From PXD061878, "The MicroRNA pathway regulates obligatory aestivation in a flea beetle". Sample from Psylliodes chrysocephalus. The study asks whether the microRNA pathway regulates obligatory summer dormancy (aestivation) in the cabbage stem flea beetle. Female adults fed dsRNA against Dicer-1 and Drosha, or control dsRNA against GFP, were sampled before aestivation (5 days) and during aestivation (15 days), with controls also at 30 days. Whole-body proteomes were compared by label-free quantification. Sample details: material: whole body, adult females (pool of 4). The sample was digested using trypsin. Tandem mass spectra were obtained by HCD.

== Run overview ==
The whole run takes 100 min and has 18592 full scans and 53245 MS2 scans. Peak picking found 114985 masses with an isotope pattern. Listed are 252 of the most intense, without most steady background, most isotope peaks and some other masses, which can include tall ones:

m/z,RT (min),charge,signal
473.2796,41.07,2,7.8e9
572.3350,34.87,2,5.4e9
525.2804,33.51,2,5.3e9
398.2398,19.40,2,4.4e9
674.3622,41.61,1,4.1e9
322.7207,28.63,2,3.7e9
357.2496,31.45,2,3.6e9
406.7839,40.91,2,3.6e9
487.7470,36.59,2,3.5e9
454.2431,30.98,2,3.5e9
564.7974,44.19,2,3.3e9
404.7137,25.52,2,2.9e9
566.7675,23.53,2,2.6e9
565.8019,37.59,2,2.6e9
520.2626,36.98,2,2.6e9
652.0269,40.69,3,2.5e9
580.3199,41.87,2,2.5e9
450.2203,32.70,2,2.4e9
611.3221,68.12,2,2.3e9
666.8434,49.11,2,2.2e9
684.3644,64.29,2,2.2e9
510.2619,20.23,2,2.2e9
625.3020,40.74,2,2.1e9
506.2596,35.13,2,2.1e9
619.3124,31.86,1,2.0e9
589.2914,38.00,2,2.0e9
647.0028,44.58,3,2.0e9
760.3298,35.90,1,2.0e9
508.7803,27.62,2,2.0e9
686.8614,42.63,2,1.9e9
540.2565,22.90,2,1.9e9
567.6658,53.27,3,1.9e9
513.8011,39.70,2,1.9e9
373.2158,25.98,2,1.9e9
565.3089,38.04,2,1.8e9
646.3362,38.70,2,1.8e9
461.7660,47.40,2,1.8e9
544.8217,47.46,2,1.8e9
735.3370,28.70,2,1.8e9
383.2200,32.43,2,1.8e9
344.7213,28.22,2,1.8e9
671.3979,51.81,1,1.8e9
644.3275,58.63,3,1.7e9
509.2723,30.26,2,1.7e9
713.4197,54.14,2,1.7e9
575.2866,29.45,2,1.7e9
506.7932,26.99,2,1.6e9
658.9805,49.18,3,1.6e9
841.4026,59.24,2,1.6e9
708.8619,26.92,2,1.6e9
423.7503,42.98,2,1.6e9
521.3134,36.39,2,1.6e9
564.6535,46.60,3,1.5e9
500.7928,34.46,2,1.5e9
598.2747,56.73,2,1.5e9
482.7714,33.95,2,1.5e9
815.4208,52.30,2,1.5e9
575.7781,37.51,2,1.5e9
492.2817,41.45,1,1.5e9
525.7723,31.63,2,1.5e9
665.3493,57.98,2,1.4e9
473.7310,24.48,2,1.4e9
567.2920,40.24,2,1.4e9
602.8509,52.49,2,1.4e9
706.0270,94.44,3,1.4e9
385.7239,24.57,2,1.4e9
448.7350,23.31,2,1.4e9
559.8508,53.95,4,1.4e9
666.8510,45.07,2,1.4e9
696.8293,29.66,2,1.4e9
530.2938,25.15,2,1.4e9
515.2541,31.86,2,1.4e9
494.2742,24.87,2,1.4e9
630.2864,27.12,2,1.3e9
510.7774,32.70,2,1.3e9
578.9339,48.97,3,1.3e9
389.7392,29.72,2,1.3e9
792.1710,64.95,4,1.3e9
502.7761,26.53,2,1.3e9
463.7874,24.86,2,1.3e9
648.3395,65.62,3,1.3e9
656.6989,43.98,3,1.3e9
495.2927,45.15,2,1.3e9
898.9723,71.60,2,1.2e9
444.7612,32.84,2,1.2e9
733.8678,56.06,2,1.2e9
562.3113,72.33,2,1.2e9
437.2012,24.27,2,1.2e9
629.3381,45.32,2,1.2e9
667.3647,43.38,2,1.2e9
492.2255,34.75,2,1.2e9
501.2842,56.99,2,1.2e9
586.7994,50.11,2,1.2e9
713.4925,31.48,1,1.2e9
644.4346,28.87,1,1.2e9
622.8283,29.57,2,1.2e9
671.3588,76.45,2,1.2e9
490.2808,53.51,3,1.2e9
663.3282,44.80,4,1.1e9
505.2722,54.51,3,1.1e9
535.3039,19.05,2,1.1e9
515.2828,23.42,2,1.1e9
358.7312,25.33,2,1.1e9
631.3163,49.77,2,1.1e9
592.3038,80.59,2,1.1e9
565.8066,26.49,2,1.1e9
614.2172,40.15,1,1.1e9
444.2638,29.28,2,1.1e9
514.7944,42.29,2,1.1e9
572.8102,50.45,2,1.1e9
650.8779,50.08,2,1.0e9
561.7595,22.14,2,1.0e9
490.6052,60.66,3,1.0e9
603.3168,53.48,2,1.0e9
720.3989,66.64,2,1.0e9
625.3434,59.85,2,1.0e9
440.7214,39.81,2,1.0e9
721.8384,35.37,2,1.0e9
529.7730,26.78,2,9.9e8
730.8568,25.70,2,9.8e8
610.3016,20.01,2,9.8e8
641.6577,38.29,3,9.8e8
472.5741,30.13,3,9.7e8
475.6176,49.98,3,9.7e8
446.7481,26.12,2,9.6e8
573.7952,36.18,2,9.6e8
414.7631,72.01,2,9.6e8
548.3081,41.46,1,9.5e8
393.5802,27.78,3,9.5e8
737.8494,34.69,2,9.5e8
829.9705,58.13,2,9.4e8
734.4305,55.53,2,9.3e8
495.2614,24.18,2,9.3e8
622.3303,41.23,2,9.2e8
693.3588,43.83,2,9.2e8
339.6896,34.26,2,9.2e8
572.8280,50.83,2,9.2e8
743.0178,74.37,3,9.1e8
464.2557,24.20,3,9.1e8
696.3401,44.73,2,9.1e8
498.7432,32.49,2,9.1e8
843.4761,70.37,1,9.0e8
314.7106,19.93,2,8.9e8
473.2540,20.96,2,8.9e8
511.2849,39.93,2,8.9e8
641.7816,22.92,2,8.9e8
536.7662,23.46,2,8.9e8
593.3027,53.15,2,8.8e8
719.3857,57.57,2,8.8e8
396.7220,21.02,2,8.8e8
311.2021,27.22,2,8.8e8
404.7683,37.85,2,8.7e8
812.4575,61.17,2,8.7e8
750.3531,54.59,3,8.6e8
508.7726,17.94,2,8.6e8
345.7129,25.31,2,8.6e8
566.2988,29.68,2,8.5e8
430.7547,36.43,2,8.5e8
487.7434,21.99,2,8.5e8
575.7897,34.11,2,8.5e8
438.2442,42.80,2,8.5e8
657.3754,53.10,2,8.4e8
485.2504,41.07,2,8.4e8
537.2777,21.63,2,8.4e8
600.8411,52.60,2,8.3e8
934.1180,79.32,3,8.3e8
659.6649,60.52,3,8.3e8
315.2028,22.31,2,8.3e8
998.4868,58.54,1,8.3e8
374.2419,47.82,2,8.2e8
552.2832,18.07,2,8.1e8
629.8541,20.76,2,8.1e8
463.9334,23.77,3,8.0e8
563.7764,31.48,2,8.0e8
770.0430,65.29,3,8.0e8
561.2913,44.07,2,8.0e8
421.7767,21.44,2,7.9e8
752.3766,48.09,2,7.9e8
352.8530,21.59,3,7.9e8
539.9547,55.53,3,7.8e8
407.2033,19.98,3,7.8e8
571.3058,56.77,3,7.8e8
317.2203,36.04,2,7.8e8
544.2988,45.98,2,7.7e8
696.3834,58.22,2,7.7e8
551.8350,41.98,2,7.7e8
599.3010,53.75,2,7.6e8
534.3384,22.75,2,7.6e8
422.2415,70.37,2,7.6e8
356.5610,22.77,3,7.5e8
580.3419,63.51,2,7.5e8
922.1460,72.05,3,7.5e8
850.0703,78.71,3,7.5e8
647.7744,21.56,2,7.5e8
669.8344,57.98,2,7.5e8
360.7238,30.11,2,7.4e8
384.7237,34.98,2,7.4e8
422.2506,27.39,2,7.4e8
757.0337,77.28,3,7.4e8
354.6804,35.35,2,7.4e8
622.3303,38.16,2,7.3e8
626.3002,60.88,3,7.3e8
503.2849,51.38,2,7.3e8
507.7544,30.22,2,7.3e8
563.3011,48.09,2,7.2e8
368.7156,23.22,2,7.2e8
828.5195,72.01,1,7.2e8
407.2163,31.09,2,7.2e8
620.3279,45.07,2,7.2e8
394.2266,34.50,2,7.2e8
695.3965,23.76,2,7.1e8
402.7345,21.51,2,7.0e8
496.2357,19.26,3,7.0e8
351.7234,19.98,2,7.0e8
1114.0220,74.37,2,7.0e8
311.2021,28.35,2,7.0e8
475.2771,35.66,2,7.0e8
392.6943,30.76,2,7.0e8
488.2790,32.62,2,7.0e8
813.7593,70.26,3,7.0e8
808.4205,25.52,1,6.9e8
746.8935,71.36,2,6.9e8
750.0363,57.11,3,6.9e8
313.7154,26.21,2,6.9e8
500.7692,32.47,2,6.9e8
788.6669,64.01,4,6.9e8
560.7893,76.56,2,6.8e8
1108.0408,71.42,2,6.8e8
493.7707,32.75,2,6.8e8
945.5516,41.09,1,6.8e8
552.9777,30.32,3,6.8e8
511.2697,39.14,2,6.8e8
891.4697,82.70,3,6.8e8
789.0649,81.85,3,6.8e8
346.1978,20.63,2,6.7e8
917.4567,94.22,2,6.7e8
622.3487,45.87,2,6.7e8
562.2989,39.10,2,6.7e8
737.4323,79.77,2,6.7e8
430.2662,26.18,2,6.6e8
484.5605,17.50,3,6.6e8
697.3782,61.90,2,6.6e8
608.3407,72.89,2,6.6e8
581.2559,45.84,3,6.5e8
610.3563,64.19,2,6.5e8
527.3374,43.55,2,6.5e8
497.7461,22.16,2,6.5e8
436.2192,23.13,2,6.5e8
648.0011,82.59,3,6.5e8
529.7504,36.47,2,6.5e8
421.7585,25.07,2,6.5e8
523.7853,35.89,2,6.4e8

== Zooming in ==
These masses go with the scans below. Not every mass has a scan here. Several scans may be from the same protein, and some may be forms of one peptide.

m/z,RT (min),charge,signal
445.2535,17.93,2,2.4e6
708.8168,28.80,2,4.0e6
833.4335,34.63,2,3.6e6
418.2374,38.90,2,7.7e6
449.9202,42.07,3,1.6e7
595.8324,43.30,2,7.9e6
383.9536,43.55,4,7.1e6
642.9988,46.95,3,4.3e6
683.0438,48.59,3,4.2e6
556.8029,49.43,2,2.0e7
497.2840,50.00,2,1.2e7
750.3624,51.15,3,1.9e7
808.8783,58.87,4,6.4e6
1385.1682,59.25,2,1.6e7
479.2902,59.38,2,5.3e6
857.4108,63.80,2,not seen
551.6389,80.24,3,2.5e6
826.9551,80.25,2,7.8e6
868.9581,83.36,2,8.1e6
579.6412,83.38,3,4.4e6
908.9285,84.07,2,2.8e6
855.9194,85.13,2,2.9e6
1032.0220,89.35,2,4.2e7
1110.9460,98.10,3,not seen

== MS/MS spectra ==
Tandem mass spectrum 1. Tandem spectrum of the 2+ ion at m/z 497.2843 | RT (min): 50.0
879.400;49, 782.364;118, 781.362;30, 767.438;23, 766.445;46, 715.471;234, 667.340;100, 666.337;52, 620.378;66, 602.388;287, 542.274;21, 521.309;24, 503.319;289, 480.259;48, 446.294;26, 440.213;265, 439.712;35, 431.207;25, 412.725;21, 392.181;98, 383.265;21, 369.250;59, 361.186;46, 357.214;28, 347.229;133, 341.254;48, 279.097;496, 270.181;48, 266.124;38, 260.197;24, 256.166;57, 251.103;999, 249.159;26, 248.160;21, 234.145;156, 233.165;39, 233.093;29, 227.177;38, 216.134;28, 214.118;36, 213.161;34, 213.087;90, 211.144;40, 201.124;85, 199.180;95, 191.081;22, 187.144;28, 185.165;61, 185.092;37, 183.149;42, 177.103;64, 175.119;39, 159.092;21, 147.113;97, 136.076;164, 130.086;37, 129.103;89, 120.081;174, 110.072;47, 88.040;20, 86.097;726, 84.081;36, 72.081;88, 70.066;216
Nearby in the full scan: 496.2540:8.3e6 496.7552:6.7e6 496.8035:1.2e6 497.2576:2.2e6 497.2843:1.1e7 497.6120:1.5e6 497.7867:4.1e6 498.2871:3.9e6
Peak assignments:
- 147.11: y_1
- 234.15: y_2
- 347.23: y_3
- 446.29: y_4
- 503.32: y_5
- 602.39: y_6
- 715.47: y_7
- 279.10: b_2
- 392.18: b_3
- 129.10: y_1-H2O
- 130.09: y_1-NH3
- 216.13: y_2-H2O
- 88.04: a_1
- 251.10: a_2
- 185.17: int LV-CO
- 201.12: int LS
- 213.16: int LV
- 256.17: int VGV
- 270.18: int LVG
- 357.21: int GVLS
- 369.25: int LVGV
- 72.08: Imm-V
- 84.08: Imm-K-NH3
- 86.10: Imm-L/I
- 136.08: Imm-Y
Likeliest peptide: DYLVGVLSK
Confidence: 0.99

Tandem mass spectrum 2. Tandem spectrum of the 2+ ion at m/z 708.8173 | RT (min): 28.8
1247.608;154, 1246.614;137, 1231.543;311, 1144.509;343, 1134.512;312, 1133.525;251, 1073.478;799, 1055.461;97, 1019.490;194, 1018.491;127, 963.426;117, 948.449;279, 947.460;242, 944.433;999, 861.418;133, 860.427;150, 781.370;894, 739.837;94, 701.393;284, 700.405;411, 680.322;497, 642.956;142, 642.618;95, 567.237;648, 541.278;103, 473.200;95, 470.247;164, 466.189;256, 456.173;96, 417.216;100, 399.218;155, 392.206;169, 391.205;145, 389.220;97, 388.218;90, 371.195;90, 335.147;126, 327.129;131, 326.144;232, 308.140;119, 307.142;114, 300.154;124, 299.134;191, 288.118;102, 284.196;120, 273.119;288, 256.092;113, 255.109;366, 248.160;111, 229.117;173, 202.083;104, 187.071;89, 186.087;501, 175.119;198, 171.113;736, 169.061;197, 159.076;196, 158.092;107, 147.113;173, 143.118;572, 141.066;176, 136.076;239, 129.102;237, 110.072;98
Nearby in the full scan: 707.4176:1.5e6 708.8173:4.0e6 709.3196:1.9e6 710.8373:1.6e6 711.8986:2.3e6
Peak assignments:
- 175.12: y_1
- 335.15: y_2
- 466.19: y_3
- 567.24: y_4
- 680.32: y_5
- 781.37: y_6
- 944.43: y_7
- 1073.48: y_8
- 1144.51: y_9
- 1231.54: y_10
- 186.09: b_2
- 273.12: b_3
- 473.20: b_5
- 1055.46: y_8-H2O
- 169.06: b_2-NH3
- 255.11: b_3-H2O
- 256.09: b_3-NH3
- 326.14: b_4-H2O
- 327.13: b_4-NH3
- 456.17: b_5-NH3
- 158.09: a_2
- 141.07: int SA-H2O
- 159.08: int SA
- 202.08: int NS
- 288.12: int SAE
- 136.08: Imm-Y
Likeliest peptide: ANSAEYTITMC[+57.0215]R
Confidence: 0.99

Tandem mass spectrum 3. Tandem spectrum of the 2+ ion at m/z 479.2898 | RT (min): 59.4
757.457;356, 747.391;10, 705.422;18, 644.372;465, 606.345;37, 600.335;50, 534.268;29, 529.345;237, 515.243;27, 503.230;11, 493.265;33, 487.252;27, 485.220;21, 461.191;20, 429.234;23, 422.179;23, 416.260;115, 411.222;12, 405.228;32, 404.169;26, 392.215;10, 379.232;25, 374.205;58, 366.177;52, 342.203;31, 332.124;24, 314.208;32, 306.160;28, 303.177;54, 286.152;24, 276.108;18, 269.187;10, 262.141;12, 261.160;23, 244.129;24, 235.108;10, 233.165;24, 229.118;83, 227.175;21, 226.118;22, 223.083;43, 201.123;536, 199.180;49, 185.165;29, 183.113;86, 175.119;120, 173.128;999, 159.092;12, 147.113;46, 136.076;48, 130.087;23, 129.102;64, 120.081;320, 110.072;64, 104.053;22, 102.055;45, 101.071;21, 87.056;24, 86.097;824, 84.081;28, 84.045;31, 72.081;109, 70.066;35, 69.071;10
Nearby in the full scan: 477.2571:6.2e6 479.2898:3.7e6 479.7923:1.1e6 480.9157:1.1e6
Peak assignments:
- 175.12: y_1
- 303.18: y_2
- 416.26: y_3
- 529.35: y_4
- 644.37: y_5
- 757.46: y_6
- 379.23: y_6 2+
- 201.12: b_2
- 314.21: b_3
- 429.23: b_4
- 286.15: y_2-NH3
- 183.11: b_2-H2O
- 411.22: b_4-H2O
- 173.13: a_2
- 199.18: int LI-CO
- 227.18: int LI
- 229.12: int ID
- 342.20: int LID
- 84.05: Imm-Q-NH3
- 86.10: Imm-L/I
- 101.07: Imm-Q
Likeliest peptide: SLIDLLQR
Confidence: 0.99

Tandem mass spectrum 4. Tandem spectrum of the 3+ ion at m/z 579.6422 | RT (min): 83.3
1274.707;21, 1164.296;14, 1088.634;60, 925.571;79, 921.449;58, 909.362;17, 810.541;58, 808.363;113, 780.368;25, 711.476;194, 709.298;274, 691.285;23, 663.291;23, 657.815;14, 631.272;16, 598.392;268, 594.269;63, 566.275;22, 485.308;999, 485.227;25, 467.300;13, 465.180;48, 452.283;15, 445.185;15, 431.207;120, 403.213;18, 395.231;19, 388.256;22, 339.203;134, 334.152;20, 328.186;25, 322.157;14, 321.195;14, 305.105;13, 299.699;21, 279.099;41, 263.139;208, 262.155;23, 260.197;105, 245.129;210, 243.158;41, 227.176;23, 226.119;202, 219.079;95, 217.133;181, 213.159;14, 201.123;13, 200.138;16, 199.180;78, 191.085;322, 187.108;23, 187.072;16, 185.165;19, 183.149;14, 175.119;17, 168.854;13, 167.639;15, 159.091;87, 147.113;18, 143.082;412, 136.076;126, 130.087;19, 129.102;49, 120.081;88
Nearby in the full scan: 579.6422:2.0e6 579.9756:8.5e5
Peak assignments:
- 147.11: y_1
- 260.20: y_2
- 388.26: y_3
- 485.31: y_4
- 243.16: y_4 2+
- 598.39: y_5
- 299.70: y_5 2+
- 711.48: y_6
- 810.54: y_7
- 925.57: y_8
- 1088.63: y_9
- 1274.71: y_10
- 219.08: b_2
- 129.10: y_1-H2O
- 130.09: y_1-NH3
- 467.30: y_4-H2O
- 445.19: b_4-H2O
- 631.27: b_5-H2O
- 909.36: b_7-H2O
- 191.09: a_2
- 185.17: int VI-CO
- 199.18: int II-CO
- 213.16: int VI
- 217.13: int PF-CO
- 226.12: int PQ
- 227.18: int II
- 245.13: int PF
- 279.10: int YD
- 328.19: int DVI
- 334.15: int FW
- 339.20: int IPQ
- 431.21: int PFW
- 452.28: int IIPQ
- 465.18: int WYD
- 594.27: int PFWY
- 709.30: int PFWYD
- 808.36: int PFWYDV
- 120.08: Imm-F
- 136.08: Imm-Y
- 159.09: Imm-W
Likeliest peptide: SMPFWYDVIIPQLK
Confidence: 0.99

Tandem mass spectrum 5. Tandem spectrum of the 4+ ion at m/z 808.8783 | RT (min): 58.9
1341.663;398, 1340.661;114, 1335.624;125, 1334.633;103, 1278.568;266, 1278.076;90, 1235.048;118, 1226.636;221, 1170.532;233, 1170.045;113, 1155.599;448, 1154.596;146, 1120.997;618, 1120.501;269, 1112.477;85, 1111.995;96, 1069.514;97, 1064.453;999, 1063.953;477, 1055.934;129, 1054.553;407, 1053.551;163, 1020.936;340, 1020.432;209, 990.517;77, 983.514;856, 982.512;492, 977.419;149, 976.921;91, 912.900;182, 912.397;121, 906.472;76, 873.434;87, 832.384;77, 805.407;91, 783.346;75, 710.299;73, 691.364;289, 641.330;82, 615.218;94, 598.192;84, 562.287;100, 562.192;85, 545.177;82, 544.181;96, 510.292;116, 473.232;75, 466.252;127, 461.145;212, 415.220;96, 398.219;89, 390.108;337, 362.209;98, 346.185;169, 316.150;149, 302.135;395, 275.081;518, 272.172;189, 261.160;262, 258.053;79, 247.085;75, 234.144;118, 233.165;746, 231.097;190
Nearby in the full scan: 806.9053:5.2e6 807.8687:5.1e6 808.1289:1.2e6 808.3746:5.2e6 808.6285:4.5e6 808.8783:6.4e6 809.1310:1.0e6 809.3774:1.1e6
Peak assignments:
- 272.17: y_2
- 466.25: y_4
- 691.36: y_6
- 346.19: y_6 2+
- 805.41: y_7
- 1069.51: y_9
- 1334.63: y_11
- 832.38: y_14 2+
- 912.40: y_15 2+
- 976.92: y_16 2+
- 1020.43: y_17 2+
- 1063.95: y_18 2+
- 1120.50: y_19 2+
- 1278.08: y_22 2+
- 261.16: b_2
- 362.21: b_3
- 562.29: b_5
- 990.52: b_9
- 873.43: b_8-H2O
- 233.17: a_2
- 302.14: int TEA
- 316.15: int SEV
- 415.22: int ITEA
- 912.90: y_15 2+ iso1
- 977.42: y_16 2+ iso1
- 1020.94: y_17 2+ iso1
- 1064.45: y_18 2+ iso1
- 1121.00: y_19 2+ iso1
- 1278.57: y_22 2+ iso1
- 1335.62: y_11 iso1
Likeliest peptide: FITEALSEVLSSEC[+57.0215]VDDHQYTNPQGHPR selected as M+3
Confidence: 0.98

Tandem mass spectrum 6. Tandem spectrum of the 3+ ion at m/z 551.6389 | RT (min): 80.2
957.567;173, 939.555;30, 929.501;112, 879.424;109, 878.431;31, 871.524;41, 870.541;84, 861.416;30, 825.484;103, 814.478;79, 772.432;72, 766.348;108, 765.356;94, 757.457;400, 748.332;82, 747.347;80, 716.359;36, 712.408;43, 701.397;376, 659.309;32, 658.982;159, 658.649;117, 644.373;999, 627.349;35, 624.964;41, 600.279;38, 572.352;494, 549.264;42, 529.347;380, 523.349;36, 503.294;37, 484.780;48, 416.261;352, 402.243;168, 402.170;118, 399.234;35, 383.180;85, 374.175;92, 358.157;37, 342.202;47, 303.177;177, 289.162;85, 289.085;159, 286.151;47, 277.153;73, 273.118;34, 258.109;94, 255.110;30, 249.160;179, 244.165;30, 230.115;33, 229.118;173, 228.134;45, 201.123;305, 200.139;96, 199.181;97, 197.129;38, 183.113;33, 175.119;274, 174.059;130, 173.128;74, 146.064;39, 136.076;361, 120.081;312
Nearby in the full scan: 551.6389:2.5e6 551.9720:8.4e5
Relative to scan 3, this peptide measures about 695.33 Da heavier. Recurring here: scan 3's y_1, y_2, y_3, y_4, y_5 and y_6.
Peak assignments:
- 175.12: y_1
- 303.18: y_2
- 416.26: y_3
- 529.35: y_4
- 644.37: y_5
- 757.46: y_6
- 870.54: y_7
- 957.57: y_8
- 277.15: b_2
- 549.26: b_5
- 286.15: y_2-NH3
- 399.23: y_3-NH3
- 627.35: y_5-NH3
- 939.56: y_8-H2O
- 765.36: b_7-H2O
- 766.35: b_7-NH3
- 879.42: b_8-NH3
- 249.16: a_2
- 173.13: int SL-CO
- 183.11: int SL-H2O
- 201.12: int SL
- 229.12: int ID
- 255.11: int GNT-H2O
- 273.12: int GNT
- 342.20: int LID
- 120.08: Imm-F
- 136.08: Imm-Y
Likeliest peptide: LYGNTFSLIDLLQR
Confidence: 0.99

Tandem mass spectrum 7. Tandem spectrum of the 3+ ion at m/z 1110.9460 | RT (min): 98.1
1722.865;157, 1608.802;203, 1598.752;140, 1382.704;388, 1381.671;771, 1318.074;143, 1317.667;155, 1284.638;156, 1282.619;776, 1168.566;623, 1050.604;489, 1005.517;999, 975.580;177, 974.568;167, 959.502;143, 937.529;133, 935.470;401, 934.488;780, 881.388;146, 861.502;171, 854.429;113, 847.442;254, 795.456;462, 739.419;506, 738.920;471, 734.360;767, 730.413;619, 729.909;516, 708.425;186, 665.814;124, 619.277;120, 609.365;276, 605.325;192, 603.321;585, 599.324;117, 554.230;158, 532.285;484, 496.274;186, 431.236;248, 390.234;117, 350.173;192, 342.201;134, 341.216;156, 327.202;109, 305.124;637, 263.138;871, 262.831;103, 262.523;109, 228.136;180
Peak assignments:
- 431.24: y_4
- 532.29: y_5
- 603.32: y_6
- 734.36: y_7
- 847.44: y_8
- 934.49: y_9
- 1005.52: y_10
- 1168.57: y_11
- 1282.62: y_12
- 1381.67: y_13
- 1608.80: y_15
- 609.37: b_6
- 708.43: b_7
- 937.53: b_9
- 1050.60: b_10
- 959.50: y_18-H2O 2+
- 228.14: int LN
- 327.20: int NLV
- 341.22: int LLN
Likeliest peptide: IEGPLVVTQLLETTLLNLVNYASLMATNAAR selected as M+2
Confidence: 0.98

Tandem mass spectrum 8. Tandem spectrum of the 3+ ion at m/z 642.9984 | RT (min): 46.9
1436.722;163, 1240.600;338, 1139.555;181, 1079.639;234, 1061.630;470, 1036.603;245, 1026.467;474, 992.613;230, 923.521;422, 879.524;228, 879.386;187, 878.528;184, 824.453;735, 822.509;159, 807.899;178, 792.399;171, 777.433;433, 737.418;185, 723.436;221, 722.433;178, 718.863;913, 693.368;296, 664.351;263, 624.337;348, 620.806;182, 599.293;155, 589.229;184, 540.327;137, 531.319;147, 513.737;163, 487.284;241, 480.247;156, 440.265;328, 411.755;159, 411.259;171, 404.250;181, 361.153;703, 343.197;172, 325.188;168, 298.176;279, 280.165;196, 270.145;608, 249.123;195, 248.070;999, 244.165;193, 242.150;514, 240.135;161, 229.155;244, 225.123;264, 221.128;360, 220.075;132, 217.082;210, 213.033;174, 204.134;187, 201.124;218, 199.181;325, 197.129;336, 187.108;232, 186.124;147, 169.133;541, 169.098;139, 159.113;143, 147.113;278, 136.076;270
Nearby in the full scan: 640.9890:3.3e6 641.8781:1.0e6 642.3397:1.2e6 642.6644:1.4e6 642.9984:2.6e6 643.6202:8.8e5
Peak assignments:
- 147.11: y_1
- 1026.47: y_8
- 513.74: y_8 2+
- 1139.56: y_9
- 1240.60: y_10
- 620.81: y_10 2+
- 1436.72: y_12
- 718.86: y_12 2+
- 792.40: y_13 2+
- 242.15: b_2
- 343.20: b_3
- 225.12: b_2-NH3
- 325.19: b_3-H2O
- 280.17: int PVT-H2O
- 298.18: int PVT
- 411.26: int PVTI
Likeliest peptide: LQTFPVTIFC[+57.0215]SENNKK selected as M+1
Confidence: 0.99

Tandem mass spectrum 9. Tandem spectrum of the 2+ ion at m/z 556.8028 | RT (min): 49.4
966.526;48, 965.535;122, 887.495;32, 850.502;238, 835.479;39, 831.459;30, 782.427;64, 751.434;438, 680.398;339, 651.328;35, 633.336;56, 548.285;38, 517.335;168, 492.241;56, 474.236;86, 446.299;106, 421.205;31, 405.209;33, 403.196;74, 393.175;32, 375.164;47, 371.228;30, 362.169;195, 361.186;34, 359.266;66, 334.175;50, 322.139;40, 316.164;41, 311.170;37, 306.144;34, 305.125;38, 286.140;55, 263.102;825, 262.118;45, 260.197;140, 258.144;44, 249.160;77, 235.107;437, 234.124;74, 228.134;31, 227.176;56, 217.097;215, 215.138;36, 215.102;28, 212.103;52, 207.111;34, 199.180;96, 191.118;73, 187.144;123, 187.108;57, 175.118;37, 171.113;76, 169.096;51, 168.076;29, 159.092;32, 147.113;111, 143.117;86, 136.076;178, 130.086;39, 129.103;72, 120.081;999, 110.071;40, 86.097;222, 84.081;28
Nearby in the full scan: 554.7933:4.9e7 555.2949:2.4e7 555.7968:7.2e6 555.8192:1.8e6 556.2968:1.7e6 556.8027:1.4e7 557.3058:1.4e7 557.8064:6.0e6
Peak assignments:
- 147.11: y_1
- 260.20: y_2
- 359.27: y_3
- 446.30: y_4
- 517.34: y_5
- 680.40: y_6
- 751.43: y_7
- 850.50: y_8
- 965.54: y_9
- 263.10: b_2
- 362.17: b_3
- 129.10: y_1-H2O
- 130.09: y_1-NH3
- 235.11: a_2
- 334.18: a_3
- 548.29: prec-NH3 2+
- 143.12: int VA-CO
- 169.10: int SV-H2O
- 171.11: int VA
- 187.11: int SV
- 215.10: int DV
- 258.14: int ASV
- 286.14: int DVA
- 306.14: int AYA
- 322.14: int YAS
- 371.23: int ASVL
- 393.18: int AYAS
- 421.21: int YASV
- 84.08: Imm-K-NH3
- 86.10: Imm-L/I
- 120.08: Imm-F
- 136.08: Imm-Y
Likeliest peptide: FDVAYASVLK
Confidence: 0.99

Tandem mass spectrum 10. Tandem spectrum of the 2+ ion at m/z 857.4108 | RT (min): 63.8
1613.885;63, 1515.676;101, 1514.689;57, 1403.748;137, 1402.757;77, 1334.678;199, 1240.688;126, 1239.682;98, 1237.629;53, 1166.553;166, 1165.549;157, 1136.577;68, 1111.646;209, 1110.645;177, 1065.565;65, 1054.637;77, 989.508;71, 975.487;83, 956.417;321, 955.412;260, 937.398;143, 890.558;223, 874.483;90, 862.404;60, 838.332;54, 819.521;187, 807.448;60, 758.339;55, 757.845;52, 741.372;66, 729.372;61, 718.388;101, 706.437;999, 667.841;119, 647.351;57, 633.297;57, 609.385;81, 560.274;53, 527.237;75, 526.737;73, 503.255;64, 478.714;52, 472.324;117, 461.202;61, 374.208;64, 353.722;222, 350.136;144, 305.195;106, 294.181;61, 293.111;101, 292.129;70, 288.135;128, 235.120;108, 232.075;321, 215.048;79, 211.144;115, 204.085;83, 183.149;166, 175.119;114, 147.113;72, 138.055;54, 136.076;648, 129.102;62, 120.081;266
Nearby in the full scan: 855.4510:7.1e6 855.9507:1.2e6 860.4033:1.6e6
Peak assignments:
- 147.11: y_1
- 647.35: y_5
- 718.39: y_6
- 874.48: y_8
- 989.51: y_9
- 1136.58: y_10
- 1237.63: y_11
- 1334.68: y_12
- 667.84: y_12 2+
- 741.37: y_13 2+
- 232.08: b_2
- 129.10: y_1-H2O
- 560.27: y_10-NH3 2+
- 120.08: Imm-F
Likeliest peptide: AC[+57.0215]FPTFDGVAWNTVK selected as M+1
Confidence: 0.99

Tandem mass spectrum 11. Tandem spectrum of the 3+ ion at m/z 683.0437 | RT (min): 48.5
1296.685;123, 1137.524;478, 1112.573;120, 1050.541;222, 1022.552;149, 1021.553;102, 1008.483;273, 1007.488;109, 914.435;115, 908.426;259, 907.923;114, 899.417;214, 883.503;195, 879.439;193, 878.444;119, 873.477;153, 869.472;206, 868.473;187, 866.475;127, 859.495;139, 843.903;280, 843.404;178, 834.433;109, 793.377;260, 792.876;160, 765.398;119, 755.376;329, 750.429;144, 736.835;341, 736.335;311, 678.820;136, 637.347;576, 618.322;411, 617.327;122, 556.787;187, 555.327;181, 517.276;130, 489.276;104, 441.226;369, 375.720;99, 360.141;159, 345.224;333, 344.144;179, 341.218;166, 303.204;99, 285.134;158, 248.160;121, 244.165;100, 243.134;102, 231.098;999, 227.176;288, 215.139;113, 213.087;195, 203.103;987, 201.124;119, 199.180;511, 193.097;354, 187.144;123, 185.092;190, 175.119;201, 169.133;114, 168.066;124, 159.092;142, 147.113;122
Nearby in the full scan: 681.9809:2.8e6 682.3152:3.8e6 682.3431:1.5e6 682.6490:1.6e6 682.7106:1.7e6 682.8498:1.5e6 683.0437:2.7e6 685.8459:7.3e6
Peak assignments:
- 147.11: y_1
- 248.16: y_2
- 555.33: y_5
- 883.50: y_8
- 1296.69: y_13
- 285.13: b_2
- 441.23: b_4
- 637.35: b_6
- 750.43: b_7
- 375.72: b_7 2+
- 1050.54: b_11
- 866.48: y_8-NH3
- 834.43: b_17-H2O 2+
Likeliest peptide: HFGVPVIADGGIQSIGHITK selected as M+1
Confidence: 0.90

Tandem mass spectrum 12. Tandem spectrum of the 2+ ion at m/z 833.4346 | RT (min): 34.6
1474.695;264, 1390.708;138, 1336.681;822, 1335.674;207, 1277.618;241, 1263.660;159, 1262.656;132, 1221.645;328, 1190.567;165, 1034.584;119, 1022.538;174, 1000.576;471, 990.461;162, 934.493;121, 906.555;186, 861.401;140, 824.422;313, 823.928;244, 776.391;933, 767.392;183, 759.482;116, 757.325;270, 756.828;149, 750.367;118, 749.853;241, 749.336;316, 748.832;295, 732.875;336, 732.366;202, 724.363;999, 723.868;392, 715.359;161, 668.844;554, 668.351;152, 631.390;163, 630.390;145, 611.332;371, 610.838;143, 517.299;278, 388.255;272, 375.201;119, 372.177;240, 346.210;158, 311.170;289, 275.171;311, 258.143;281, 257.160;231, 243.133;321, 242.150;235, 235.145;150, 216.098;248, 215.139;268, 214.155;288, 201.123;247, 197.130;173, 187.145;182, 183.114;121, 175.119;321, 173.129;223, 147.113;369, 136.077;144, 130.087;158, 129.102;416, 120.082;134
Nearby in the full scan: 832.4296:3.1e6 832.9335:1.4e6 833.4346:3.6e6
Peak assignments: no ion series assigned
Likeliest peptide: unidentified

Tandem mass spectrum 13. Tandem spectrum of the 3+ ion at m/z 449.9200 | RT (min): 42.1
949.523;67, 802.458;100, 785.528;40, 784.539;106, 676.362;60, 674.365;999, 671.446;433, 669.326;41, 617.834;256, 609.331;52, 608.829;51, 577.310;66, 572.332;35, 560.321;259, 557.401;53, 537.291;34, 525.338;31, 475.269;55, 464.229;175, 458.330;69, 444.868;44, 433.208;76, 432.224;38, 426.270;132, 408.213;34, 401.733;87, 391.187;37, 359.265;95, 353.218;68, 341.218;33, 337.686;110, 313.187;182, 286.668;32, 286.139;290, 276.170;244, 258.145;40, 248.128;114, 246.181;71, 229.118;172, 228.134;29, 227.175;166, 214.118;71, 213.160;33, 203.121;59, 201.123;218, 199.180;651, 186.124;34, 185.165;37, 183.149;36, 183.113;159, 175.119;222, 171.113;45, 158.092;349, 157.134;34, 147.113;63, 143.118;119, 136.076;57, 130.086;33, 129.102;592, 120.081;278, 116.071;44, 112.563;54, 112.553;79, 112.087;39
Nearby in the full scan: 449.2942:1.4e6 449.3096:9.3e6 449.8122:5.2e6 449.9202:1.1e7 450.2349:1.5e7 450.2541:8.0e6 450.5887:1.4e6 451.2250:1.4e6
Peak assignments:
- 175.12: y_1
- 464.23: y_4
- 577.31: y_5
- 674.37: y_6
- 337.69: y_6 2+
- 802.46: y_7
- 401.73: y_7 2+
- 949.52: y_8
- 475.27: y_8 2+
- 560.32: y_10 2+
- 617.83: y_11 2+
- 229.12: b_2
- 286.14: b_3
- 158.09: y_1-NH3
- 608.83: y_11-H2O 2+
- 201.12: a_2
- 258.15: a_3
- 143.12: int GL-CO
- 171.11: int GL
- 276.17: int FK
- 433.21: int DGLF
- 112.09: Imm-R-NH3
- 120.08: Imm-F
- 609.33: y_11-H2O 2+ iso1
Likeliest peptide: LDGLFKPIGTMR
Confidence: 0.99
Likely also present: LLNVVIVK (2+), giving y_1 147.11, b_2 227.18, y_2 246.18, b_3 341.22, y_3 359.27, y_4 458.33, y_5 557.40, y_6 671.45

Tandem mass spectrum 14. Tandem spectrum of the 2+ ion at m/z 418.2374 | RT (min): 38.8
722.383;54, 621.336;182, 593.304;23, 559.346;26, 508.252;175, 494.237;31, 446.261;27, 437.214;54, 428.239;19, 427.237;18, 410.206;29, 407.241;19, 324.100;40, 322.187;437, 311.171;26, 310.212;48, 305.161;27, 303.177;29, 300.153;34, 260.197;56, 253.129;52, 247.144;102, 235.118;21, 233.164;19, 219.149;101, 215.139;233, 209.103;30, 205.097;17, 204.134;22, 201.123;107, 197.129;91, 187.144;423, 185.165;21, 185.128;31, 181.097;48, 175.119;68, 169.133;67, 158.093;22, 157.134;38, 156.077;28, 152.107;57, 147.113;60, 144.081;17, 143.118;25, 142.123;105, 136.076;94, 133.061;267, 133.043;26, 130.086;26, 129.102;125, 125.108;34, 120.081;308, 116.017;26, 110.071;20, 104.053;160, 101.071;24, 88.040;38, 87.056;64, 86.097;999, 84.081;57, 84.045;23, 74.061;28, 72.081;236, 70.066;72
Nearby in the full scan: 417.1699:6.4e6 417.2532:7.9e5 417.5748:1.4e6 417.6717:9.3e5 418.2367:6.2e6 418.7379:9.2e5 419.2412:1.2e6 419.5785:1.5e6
Peak assignments:
- 175.12: y_1
- 322.19: y_2
- 437.21: y_3
- 508.25: y_4
- 621.34: y_5
- 311.17: y_5 2+
- 722.38: y_6
- 215.14: b_2
- 158.09: y_1-NH3
- 305.16: y_2-NH3
- 197.13: b_2-H2O
- 310.21: b_3-H2O
- 187.14: a_2
- 157.13: int IA-CO
- 185.13: int IA
- 300.15: int IAD
- 74.06: Imm-T
- 86.10: Imm-L/I
- 88.04: Imm-D
- 120.08: Imm-F
Likeliest peptide: LTIADFR
Confidence: 0.99

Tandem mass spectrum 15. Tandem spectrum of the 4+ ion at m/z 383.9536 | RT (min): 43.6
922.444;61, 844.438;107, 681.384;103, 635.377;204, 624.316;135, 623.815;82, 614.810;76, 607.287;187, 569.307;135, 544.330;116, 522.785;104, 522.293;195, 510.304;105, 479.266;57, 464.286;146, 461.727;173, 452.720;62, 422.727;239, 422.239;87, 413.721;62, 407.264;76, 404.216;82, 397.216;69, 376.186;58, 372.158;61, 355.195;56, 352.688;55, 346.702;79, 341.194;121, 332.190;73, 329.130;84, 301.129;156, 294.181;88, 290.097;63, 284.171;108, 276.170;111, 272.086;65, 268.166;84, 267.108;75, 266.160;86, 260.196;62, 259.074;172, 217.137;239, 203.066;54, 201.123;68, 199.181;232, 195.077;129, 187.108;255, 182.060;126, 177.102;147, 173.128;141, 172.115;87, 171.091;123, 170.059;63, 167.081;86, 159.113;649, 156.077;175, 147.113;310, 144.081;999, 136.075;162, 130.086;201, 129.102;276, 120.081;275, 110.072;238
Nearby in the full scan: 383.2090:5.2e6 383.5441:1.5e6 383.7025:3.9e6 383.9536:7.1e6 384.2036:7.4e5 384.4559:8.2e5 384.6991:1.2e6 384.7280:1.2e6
Peak assignments:
- 147.11: y_1
- 284.17: y_2
- 544.33: y_4
- 681.38: y_5
- 341.19: y_5 2+
- 844.44: y_6
- 422.73: y_6 2+
- 479.27: y_7 2+
- 522.79: y_8 2+
- 623.82: y_10 2+
- 187.11: b_2
- 129.10: y_1-H2O
- 130.09: y_1-NH3
- 266.16: y_2-H2O
- 614.81: y_10-H2O 2+
- 268.17: b_3-H2O
- 355.20: b_4-H2O
- 159.11: a_2
- 272.09: int SDS-H2O
- 290.10: int SDS
- 110.07: Imm-H
- 120.08: Imm-F
- 136.08: Imm-Y
- 624.32: y_10 2+ iso1
Likeliest peptide: VSVSDSLYHFLHK selected as M+1
Confidence: 0.99

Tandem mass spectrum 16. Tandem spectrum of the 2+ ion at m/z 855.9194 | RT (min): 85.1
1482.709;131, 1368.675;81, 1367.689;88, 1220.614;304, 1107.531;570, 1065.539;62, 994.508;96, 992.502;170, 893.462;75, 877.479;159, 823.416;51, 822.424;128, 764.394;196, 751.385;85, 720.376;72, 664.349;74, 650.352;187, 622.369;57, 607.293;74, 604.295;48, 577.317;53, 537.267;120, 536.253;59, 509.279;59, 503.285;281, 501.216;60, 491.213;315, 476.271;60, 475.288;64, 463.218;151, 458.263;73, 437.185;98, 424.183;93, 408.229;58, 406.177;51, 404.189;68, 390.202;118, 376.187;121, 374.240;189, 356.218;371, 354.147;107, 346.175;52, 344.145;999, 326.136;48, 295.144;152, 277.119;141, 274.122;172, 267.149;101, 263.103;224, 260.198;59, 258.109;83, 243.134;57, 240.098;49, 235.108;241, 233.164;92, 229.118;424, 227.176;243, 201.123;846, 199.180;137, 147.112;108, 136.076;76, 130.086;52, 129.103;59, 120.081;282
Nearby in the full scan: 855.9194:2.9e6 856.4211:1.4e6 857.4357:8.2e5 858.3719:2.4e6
Peak assignments:
- 147.11: y_1
- 260.20: y_2
- 374.24: y_3
- 503.29: y_4
- 650.35: y_5
- 764.39: y_6
- 877.48: y_7
- 992.50: y_8
- 1107.53: y_9
- 1220.61: y_10
- 1367.69: y_11
- 1482.71: y_12
- 229.12: b_2
- 344.15: b_3
- 491.21: b_4
- 604.30: b_5
- 129.10: y_1-H2O
- 130.09: y_1-NH3
- 326.14: b_3-H2O
- 201.12: a_2
- 463.22: a_4
- 235.11: int DF-CO
- 263.10: int DF
- 277.12: int FE
- 376.19: int IDF
- 120.08: Imm-F
Likeliest peptide: DIDFLDDLNFENIK
Confidence: 0.99

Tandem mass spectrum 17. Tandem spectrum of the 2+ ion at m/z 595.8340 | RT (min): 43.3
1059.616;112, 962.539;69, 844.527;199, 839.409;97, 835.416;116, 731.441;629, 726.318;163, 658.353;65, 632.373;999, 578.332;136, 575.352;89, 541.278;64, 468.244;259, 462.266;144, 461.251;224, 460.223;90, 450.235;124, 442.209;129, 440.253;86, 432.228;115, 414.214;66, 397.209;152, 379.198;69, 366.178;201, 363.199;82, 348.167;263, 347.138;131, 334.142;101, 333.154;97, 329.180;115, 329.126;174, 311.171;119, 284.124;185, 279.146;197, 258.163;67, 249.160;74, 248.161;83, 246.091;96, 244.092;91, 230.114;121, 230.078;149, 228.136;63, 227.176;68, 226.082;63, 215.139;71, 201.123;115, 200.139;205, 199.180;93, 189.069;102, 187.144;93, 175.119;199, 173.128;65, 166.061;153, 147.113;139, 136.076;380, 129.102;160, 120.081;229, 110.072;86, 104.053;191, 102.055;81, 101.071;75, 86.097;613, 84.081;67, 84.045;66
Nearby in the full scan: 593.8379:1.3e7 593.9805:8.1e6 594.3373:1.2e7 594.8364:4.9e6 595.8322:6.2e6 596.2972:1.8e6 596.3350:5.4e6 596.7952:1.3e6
Peak assignments:
- 175.12: y_1
- 363.20: y_3
- 462.27: y_4
- 575.35: y_5
- 632.37: y_6
- 731.44: y_7
- 844.53: y_8
- 1059.62: y_11
- 189.07: b_2
- 246.09: b_3
- 347.14: b_4
- 460.22: b_5
- 329.13: b_4-H2O
- 442.21: b_5-H2O
- 541.28: b_6-H2O
- 432.23: a_5
- 173.13: int VT-CO
- 187.14: int TL-CO
- 201.12: int VT
- 215.14: int TL
- 329.18: int GGTL
- 86.10: Imm-L/I
- 104.05: Imm-M
Likeliest peptide: MGGTLVGIVTSR
Confidence: 0.99

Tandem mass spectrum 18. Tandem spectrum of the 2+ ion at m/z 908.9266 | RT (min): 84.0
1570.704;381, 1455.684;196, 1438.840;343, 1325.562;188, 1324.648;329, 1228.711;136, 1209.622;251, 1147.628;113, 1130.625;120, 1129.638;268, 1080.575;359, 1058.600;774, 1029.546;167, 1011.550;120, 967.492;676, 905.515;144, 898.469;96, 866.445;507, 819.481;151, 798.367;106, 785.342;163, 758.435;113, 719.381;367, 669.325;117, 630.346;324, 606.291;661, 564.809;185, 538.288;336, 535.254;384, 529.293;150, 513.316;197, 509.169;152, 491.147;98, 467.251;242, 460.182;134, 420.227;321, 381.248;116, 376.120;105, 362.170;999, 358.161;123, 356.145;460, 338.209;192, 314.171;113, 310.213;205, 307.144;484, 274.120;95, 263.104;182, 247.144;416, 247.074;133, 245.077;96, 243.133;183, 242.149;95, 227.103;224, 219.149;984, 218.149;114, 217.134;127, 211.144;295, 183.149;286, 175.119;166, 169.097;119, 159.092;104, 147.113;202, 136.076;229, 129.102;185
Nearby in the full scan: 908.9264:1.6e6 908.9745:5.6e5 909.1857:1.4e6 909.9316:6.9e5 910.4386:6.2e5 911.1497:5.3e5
Peak assignments:
- 147.11: y_1
- 307.14: y_2
- 420.23: y_3
- 535.25: y_4
- 606.29: y_5
- 719.38: y_6
- 866.45: y_7
- 967.49: y_8
- 1080.58: y_9
- 1209.62: y_10
- 1324.65: y_11
- 1455.68: y_12
- 1570.70: y_13
- 247.14: b_2
- 362.17: b_3
- 129.10: y_1-H2O
- 219.15: a_2
- 243.13: int EL
- 245.08: int DE
- 247.07: int DM
- 263.10: int FD
- 274.12: int LC[+57.0215]
- 358.16: int DEL
- 376.12: int MDE
- 491.15: int DMDE
- 509.17: int FDMD
Likeliest peptide: VFDMDELTFIADLC[+57.0215]K
Confidence: 0.99

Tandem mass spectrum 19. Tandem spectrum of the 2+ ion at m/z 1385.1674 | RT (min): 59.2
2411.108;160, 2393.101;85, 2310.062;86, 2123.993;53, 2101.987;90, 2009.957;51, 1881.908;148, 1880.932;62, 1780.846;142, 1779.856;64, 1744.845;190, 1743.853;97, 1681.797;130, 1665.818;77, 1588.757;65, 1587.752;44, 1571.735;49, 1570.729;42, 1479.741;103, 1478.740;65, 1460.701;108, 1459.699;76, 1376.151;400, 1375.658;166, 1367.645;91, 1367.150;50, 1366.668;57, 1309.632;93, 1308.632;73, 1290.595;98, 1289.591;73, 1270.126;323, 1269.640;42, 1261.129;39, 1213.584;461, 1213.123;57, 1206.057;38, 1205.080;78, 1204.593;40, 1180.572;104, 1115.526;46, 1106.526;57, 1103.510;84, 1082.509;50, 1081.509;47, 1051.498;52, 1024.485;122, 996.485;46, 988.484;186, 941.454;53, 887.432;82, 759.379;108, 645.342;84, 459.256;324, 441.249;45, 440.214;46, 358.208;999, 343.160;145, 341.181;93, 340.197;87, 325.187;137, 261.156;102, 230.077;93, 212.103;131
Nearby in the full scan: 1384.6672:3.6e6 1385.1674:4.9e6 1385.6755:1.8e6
Peak assignments: no ion series assigned
Likeliest peptide: no reliable match
Part of the spectrum fits: NDLPVQGYHGVQGLWDTQNWTPNK (2+), giving b_2 230.08, y_2 261.16, b_3 343.16, y_3 358.21, b_4 440.21, y_4 459.26, y_6 759.38, b_8 887.43, y_8 988.48, b_9 1024.49, b_10 1081.51, y_9 1103.51, b_11 1180.57, y_10 1289.59, b_12 1308.63, y_12 1459.70, b_14 1478.74, y_13 1587.75, y_15 1743.85, b_16 1779.86

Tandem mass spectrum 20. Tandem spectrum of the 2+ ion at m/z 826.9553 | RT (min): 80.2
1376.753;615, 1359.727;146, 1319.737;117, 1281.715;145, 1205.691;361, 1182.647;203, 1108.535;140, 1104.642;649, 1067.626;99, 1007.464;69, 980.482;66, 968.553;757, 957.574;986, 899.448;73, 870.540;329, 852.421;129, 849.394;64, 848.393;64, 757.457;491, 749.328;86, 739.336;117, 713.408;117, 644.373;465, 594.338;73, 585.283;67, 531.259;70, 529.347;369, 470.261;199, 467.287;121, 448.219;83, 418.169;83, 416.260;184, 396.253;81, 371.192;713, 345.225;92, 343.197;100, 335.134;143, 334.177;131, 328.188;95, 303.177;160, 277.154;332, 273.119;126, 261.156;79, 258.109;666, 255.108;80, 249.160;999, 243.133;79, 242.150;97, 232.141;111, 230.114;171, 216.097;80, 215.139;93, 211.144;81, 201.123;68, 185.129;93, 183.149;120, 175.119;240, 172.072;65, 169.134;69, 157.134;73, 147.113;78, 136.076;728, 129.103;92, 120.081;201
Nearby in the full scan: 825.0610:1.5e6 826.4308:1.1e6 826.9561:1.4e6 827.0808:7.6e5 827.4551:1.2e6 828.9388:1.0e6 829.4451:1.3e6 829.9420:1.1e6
Same neutral mass as scan 6, in a different charge state and at about the same time. Shared peaks include that scan's y_1, y_2, y_3, y_4, y_5, y_6, y_7 and y_8.
Peak assignments:
- 175.12: y_1
- 303.18: y_2
- 416.26: y_3
- 529.35: y_4
- 644.37: y_5
- 757.46: y_6
- 870.54: y_7
- 957.57: y_8
- 1104.64: y_9
- 1205.69: y_10
- 1319.74: y_11
- 1376.75: y_12
- 277.15: b_2
- 334.18: b_3
- 448.22: b_4
- 594.34: y_10-H2O 2+
- 1359.73: y_12-NH3
- 531.26: b_5-H2O
- 249.16: a_2
- 172.07: int GN
- 201.12: int SL
- 216.10: int NT
- 242.15: int LQ
- 255.11: int GNT-H2O
- 273.12: int GNT
- 335.13: int YGN
- 470.26: int DLLQ
- 120.08: Imm-F
- 136.08: Imm-Y
Likeliest peptide: LYGNTFSLIDLLQR
Confidence: 0.99

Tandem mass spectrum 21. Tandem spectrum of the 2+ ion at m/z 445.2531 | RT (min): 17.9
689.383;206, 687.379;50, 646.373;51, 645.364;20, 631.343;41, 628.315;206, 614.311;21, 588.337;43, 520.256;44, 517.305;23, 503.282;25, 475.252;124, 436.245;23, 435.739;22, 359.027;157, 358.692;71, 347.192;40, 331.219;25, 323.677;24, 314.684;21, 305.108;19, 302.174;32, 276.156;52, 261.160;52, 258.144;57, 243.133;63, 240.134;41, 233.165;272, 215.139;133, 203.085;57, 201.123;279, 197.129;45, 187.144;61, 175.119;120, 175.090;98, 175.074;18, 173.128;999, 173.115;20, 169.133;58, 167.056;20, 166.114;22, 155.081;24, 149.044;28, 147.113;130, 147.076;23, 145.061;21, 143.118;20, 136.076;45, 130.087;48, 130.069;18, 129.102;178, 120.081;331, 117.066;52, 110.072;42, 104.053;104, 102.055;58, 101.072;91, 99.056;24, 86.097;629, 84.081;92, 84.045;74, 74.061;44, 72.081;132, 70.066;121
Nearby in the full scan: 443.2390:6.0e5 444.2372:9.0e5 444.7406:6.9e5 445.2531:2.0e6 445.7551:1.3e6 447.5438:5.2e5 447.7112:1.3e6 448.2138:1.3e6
Peak assignments:
- 147.11: y_1
- 276.16: y_2
- 347.19: y_3
- 475.25: y_5
- 588.34: y_6
- 689.38: y_7
- 201.12: b_2
- 302.17: b_3
- 129.10: y_1-H2O
- 130.09: y_1-NH3
- 258.14: y_2-H2O
- 74.06: a_1
- 173.13: a_2
- 436.25: prec-H2O 2+
- 187.14: int TL-CO
- 197.13: int TL-H2O
- 215.14: int TL
- 72.08: Imm-V
- 84.05: Imm-E-H2O
- 84.08: Imm-K-NH3
- 86.10: Imm-L/I
- 102.06: Imm-E
Likeliest peptide: TVTLGAAEK
Confidence: 0.99

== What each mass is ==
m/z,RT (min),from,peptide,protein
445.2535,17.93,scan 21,TVTLGAAEK,Aminotransferase class I/classII large domain-containing protein (A0A9P0CKZ5)
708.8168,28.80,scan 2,ANSAEYTITMC[+57.0215]R,Phosphoglycerate mutase (A0A9P0D8Z8)
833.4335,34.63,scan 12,not assigned,-
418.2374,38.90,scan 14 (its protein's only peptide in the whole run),LTIADFR,Transferrin (A0A9P0CH47) (rests on one peptide)
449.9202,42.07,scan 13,LDGLFKPIGTMR,Phosphoglycerate mutase (A0A9P0D8Z8)
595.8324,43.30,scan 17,MGGTLVGIVTSR,Inosine-5'-monophosphate dehydrogenase (A0A9P0CPT9)
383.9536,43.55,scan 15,VSVSDSLYHFLHK selected as M+1,Nicotinate phosphoribosyltransferase (A0A9P0G5T0)
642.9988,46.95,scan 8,LQTFPVTIFC[+57.0215]SENNKK selected as M+1,Aminotransferase class I/classII large domain-containing protein (A0A9P0CKZ5)
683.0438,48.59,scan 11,HFGVPVIADGGIQSIGHITK selected as M+1,Inosine-5'-monophosphate dehydrogenase (A0A9P0CPT9)
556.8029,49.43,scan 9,FDVAYASVLK,Phosphoglycerate mutase (A0A9P0D8Z8)
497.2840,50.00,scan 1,DYLVGVLSK,Aminotransferase class I/classII large domain-containing protein (A0A9P0CKZ5)
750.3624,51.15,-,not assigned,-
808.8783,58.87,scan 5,FITEALSEVLSSEC[+57.0215]VDDHQYTNPQGHPR selected as M+3,Aminotransferase class I/classII large domain-containing protein (A0A9P0CKZ5)
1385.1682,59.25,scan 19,not assigned,-
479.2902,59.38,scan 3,SLIDLLQR,Nicotinate phosphoribosyltransferase (A0A9P0G5T0)
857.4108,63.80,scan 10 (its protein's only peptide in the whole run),AC[+57.0215]FPTFDGVAWNTVK selected as M+1,Transferrin (A0A9P0CH47) (rests on one peptide)
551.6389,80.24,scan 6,LYGNTFSLIDLLQR,Nicotinate phosphoribosyltransferase (A0A9P0G5T0)
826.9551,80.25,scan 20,LYGNTFSLIDLLQR,Nicotinate phosphoribosyltransferase (A0A9P0G5T0)
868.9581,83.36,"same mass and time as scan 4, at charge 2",SMPFWYDVIIPQLK,Phosphoglycerate mutase (A0A9P0D8Z8)
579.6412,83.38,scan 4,SMPFWYDVIIPQLK,Phosphoglycerate mutase (A0A9P0D8Z8)
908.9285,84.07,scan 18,VFDMDELTFIADLC[+57.0215]K,Aminotransferase class I/classII large domain-containing protein (A0A9P0CKZ5)
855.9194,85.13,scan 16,DIDFLDDLNFENIK,Inosine-5'-monophosphate dehydrogenase (A0A9P0CPT9)
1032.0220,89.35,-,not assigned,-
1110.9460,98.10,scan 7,IEGPLVVTQLLETTLLNLVNYASLMATNAAR selected as M+2,Nicotinate phosphoribosyltransferase (A0A9P0G5T0)

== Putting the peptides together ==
- Scans 1, 5, 8, 18 and 21: 5 peptides of Aminotransferase class I/classII large domain-containing protein (PSYICH_LOCUS2554, A0A9P0CKZ5). These scans cover residues 44-71, 189-203, 238-246, 317-325 and 374-389 of its 416 residues.
- Scans 2, 4, 9 and 13: 4 peptides of Phosphoglycerate mutase (PSYICH_LOCUS14035, A0A9P0D8Z8). These scans cover residues 15-26, 68-77, 180-193 and 237-248 of its 270 residues.
- Scans 3, 6, 7, 15 and 20: 4 peptides of Nicotinate phosphoribosyltransferase (PSYICH_LOCUS2535, A0A9P0G5T0). These scans cover residues 132-162, 432-445 and 525-537 of its 549 residues.
- Scans 10 and 14: 2 peptides of Transferrin (PSYICH_LOCUS2800, A0A9P0CH47). These scans cover residues 473-487 and 571-577 of its 712 residues.
- Scans 11, 16 and 17: 3 peptides of Inosine-5'-monophosphate dehydrogenase (PSYICH_LOCUS4402, A0A9P0CPT9). These scans cover residues 166-191 and 373-392 of its 535 residues.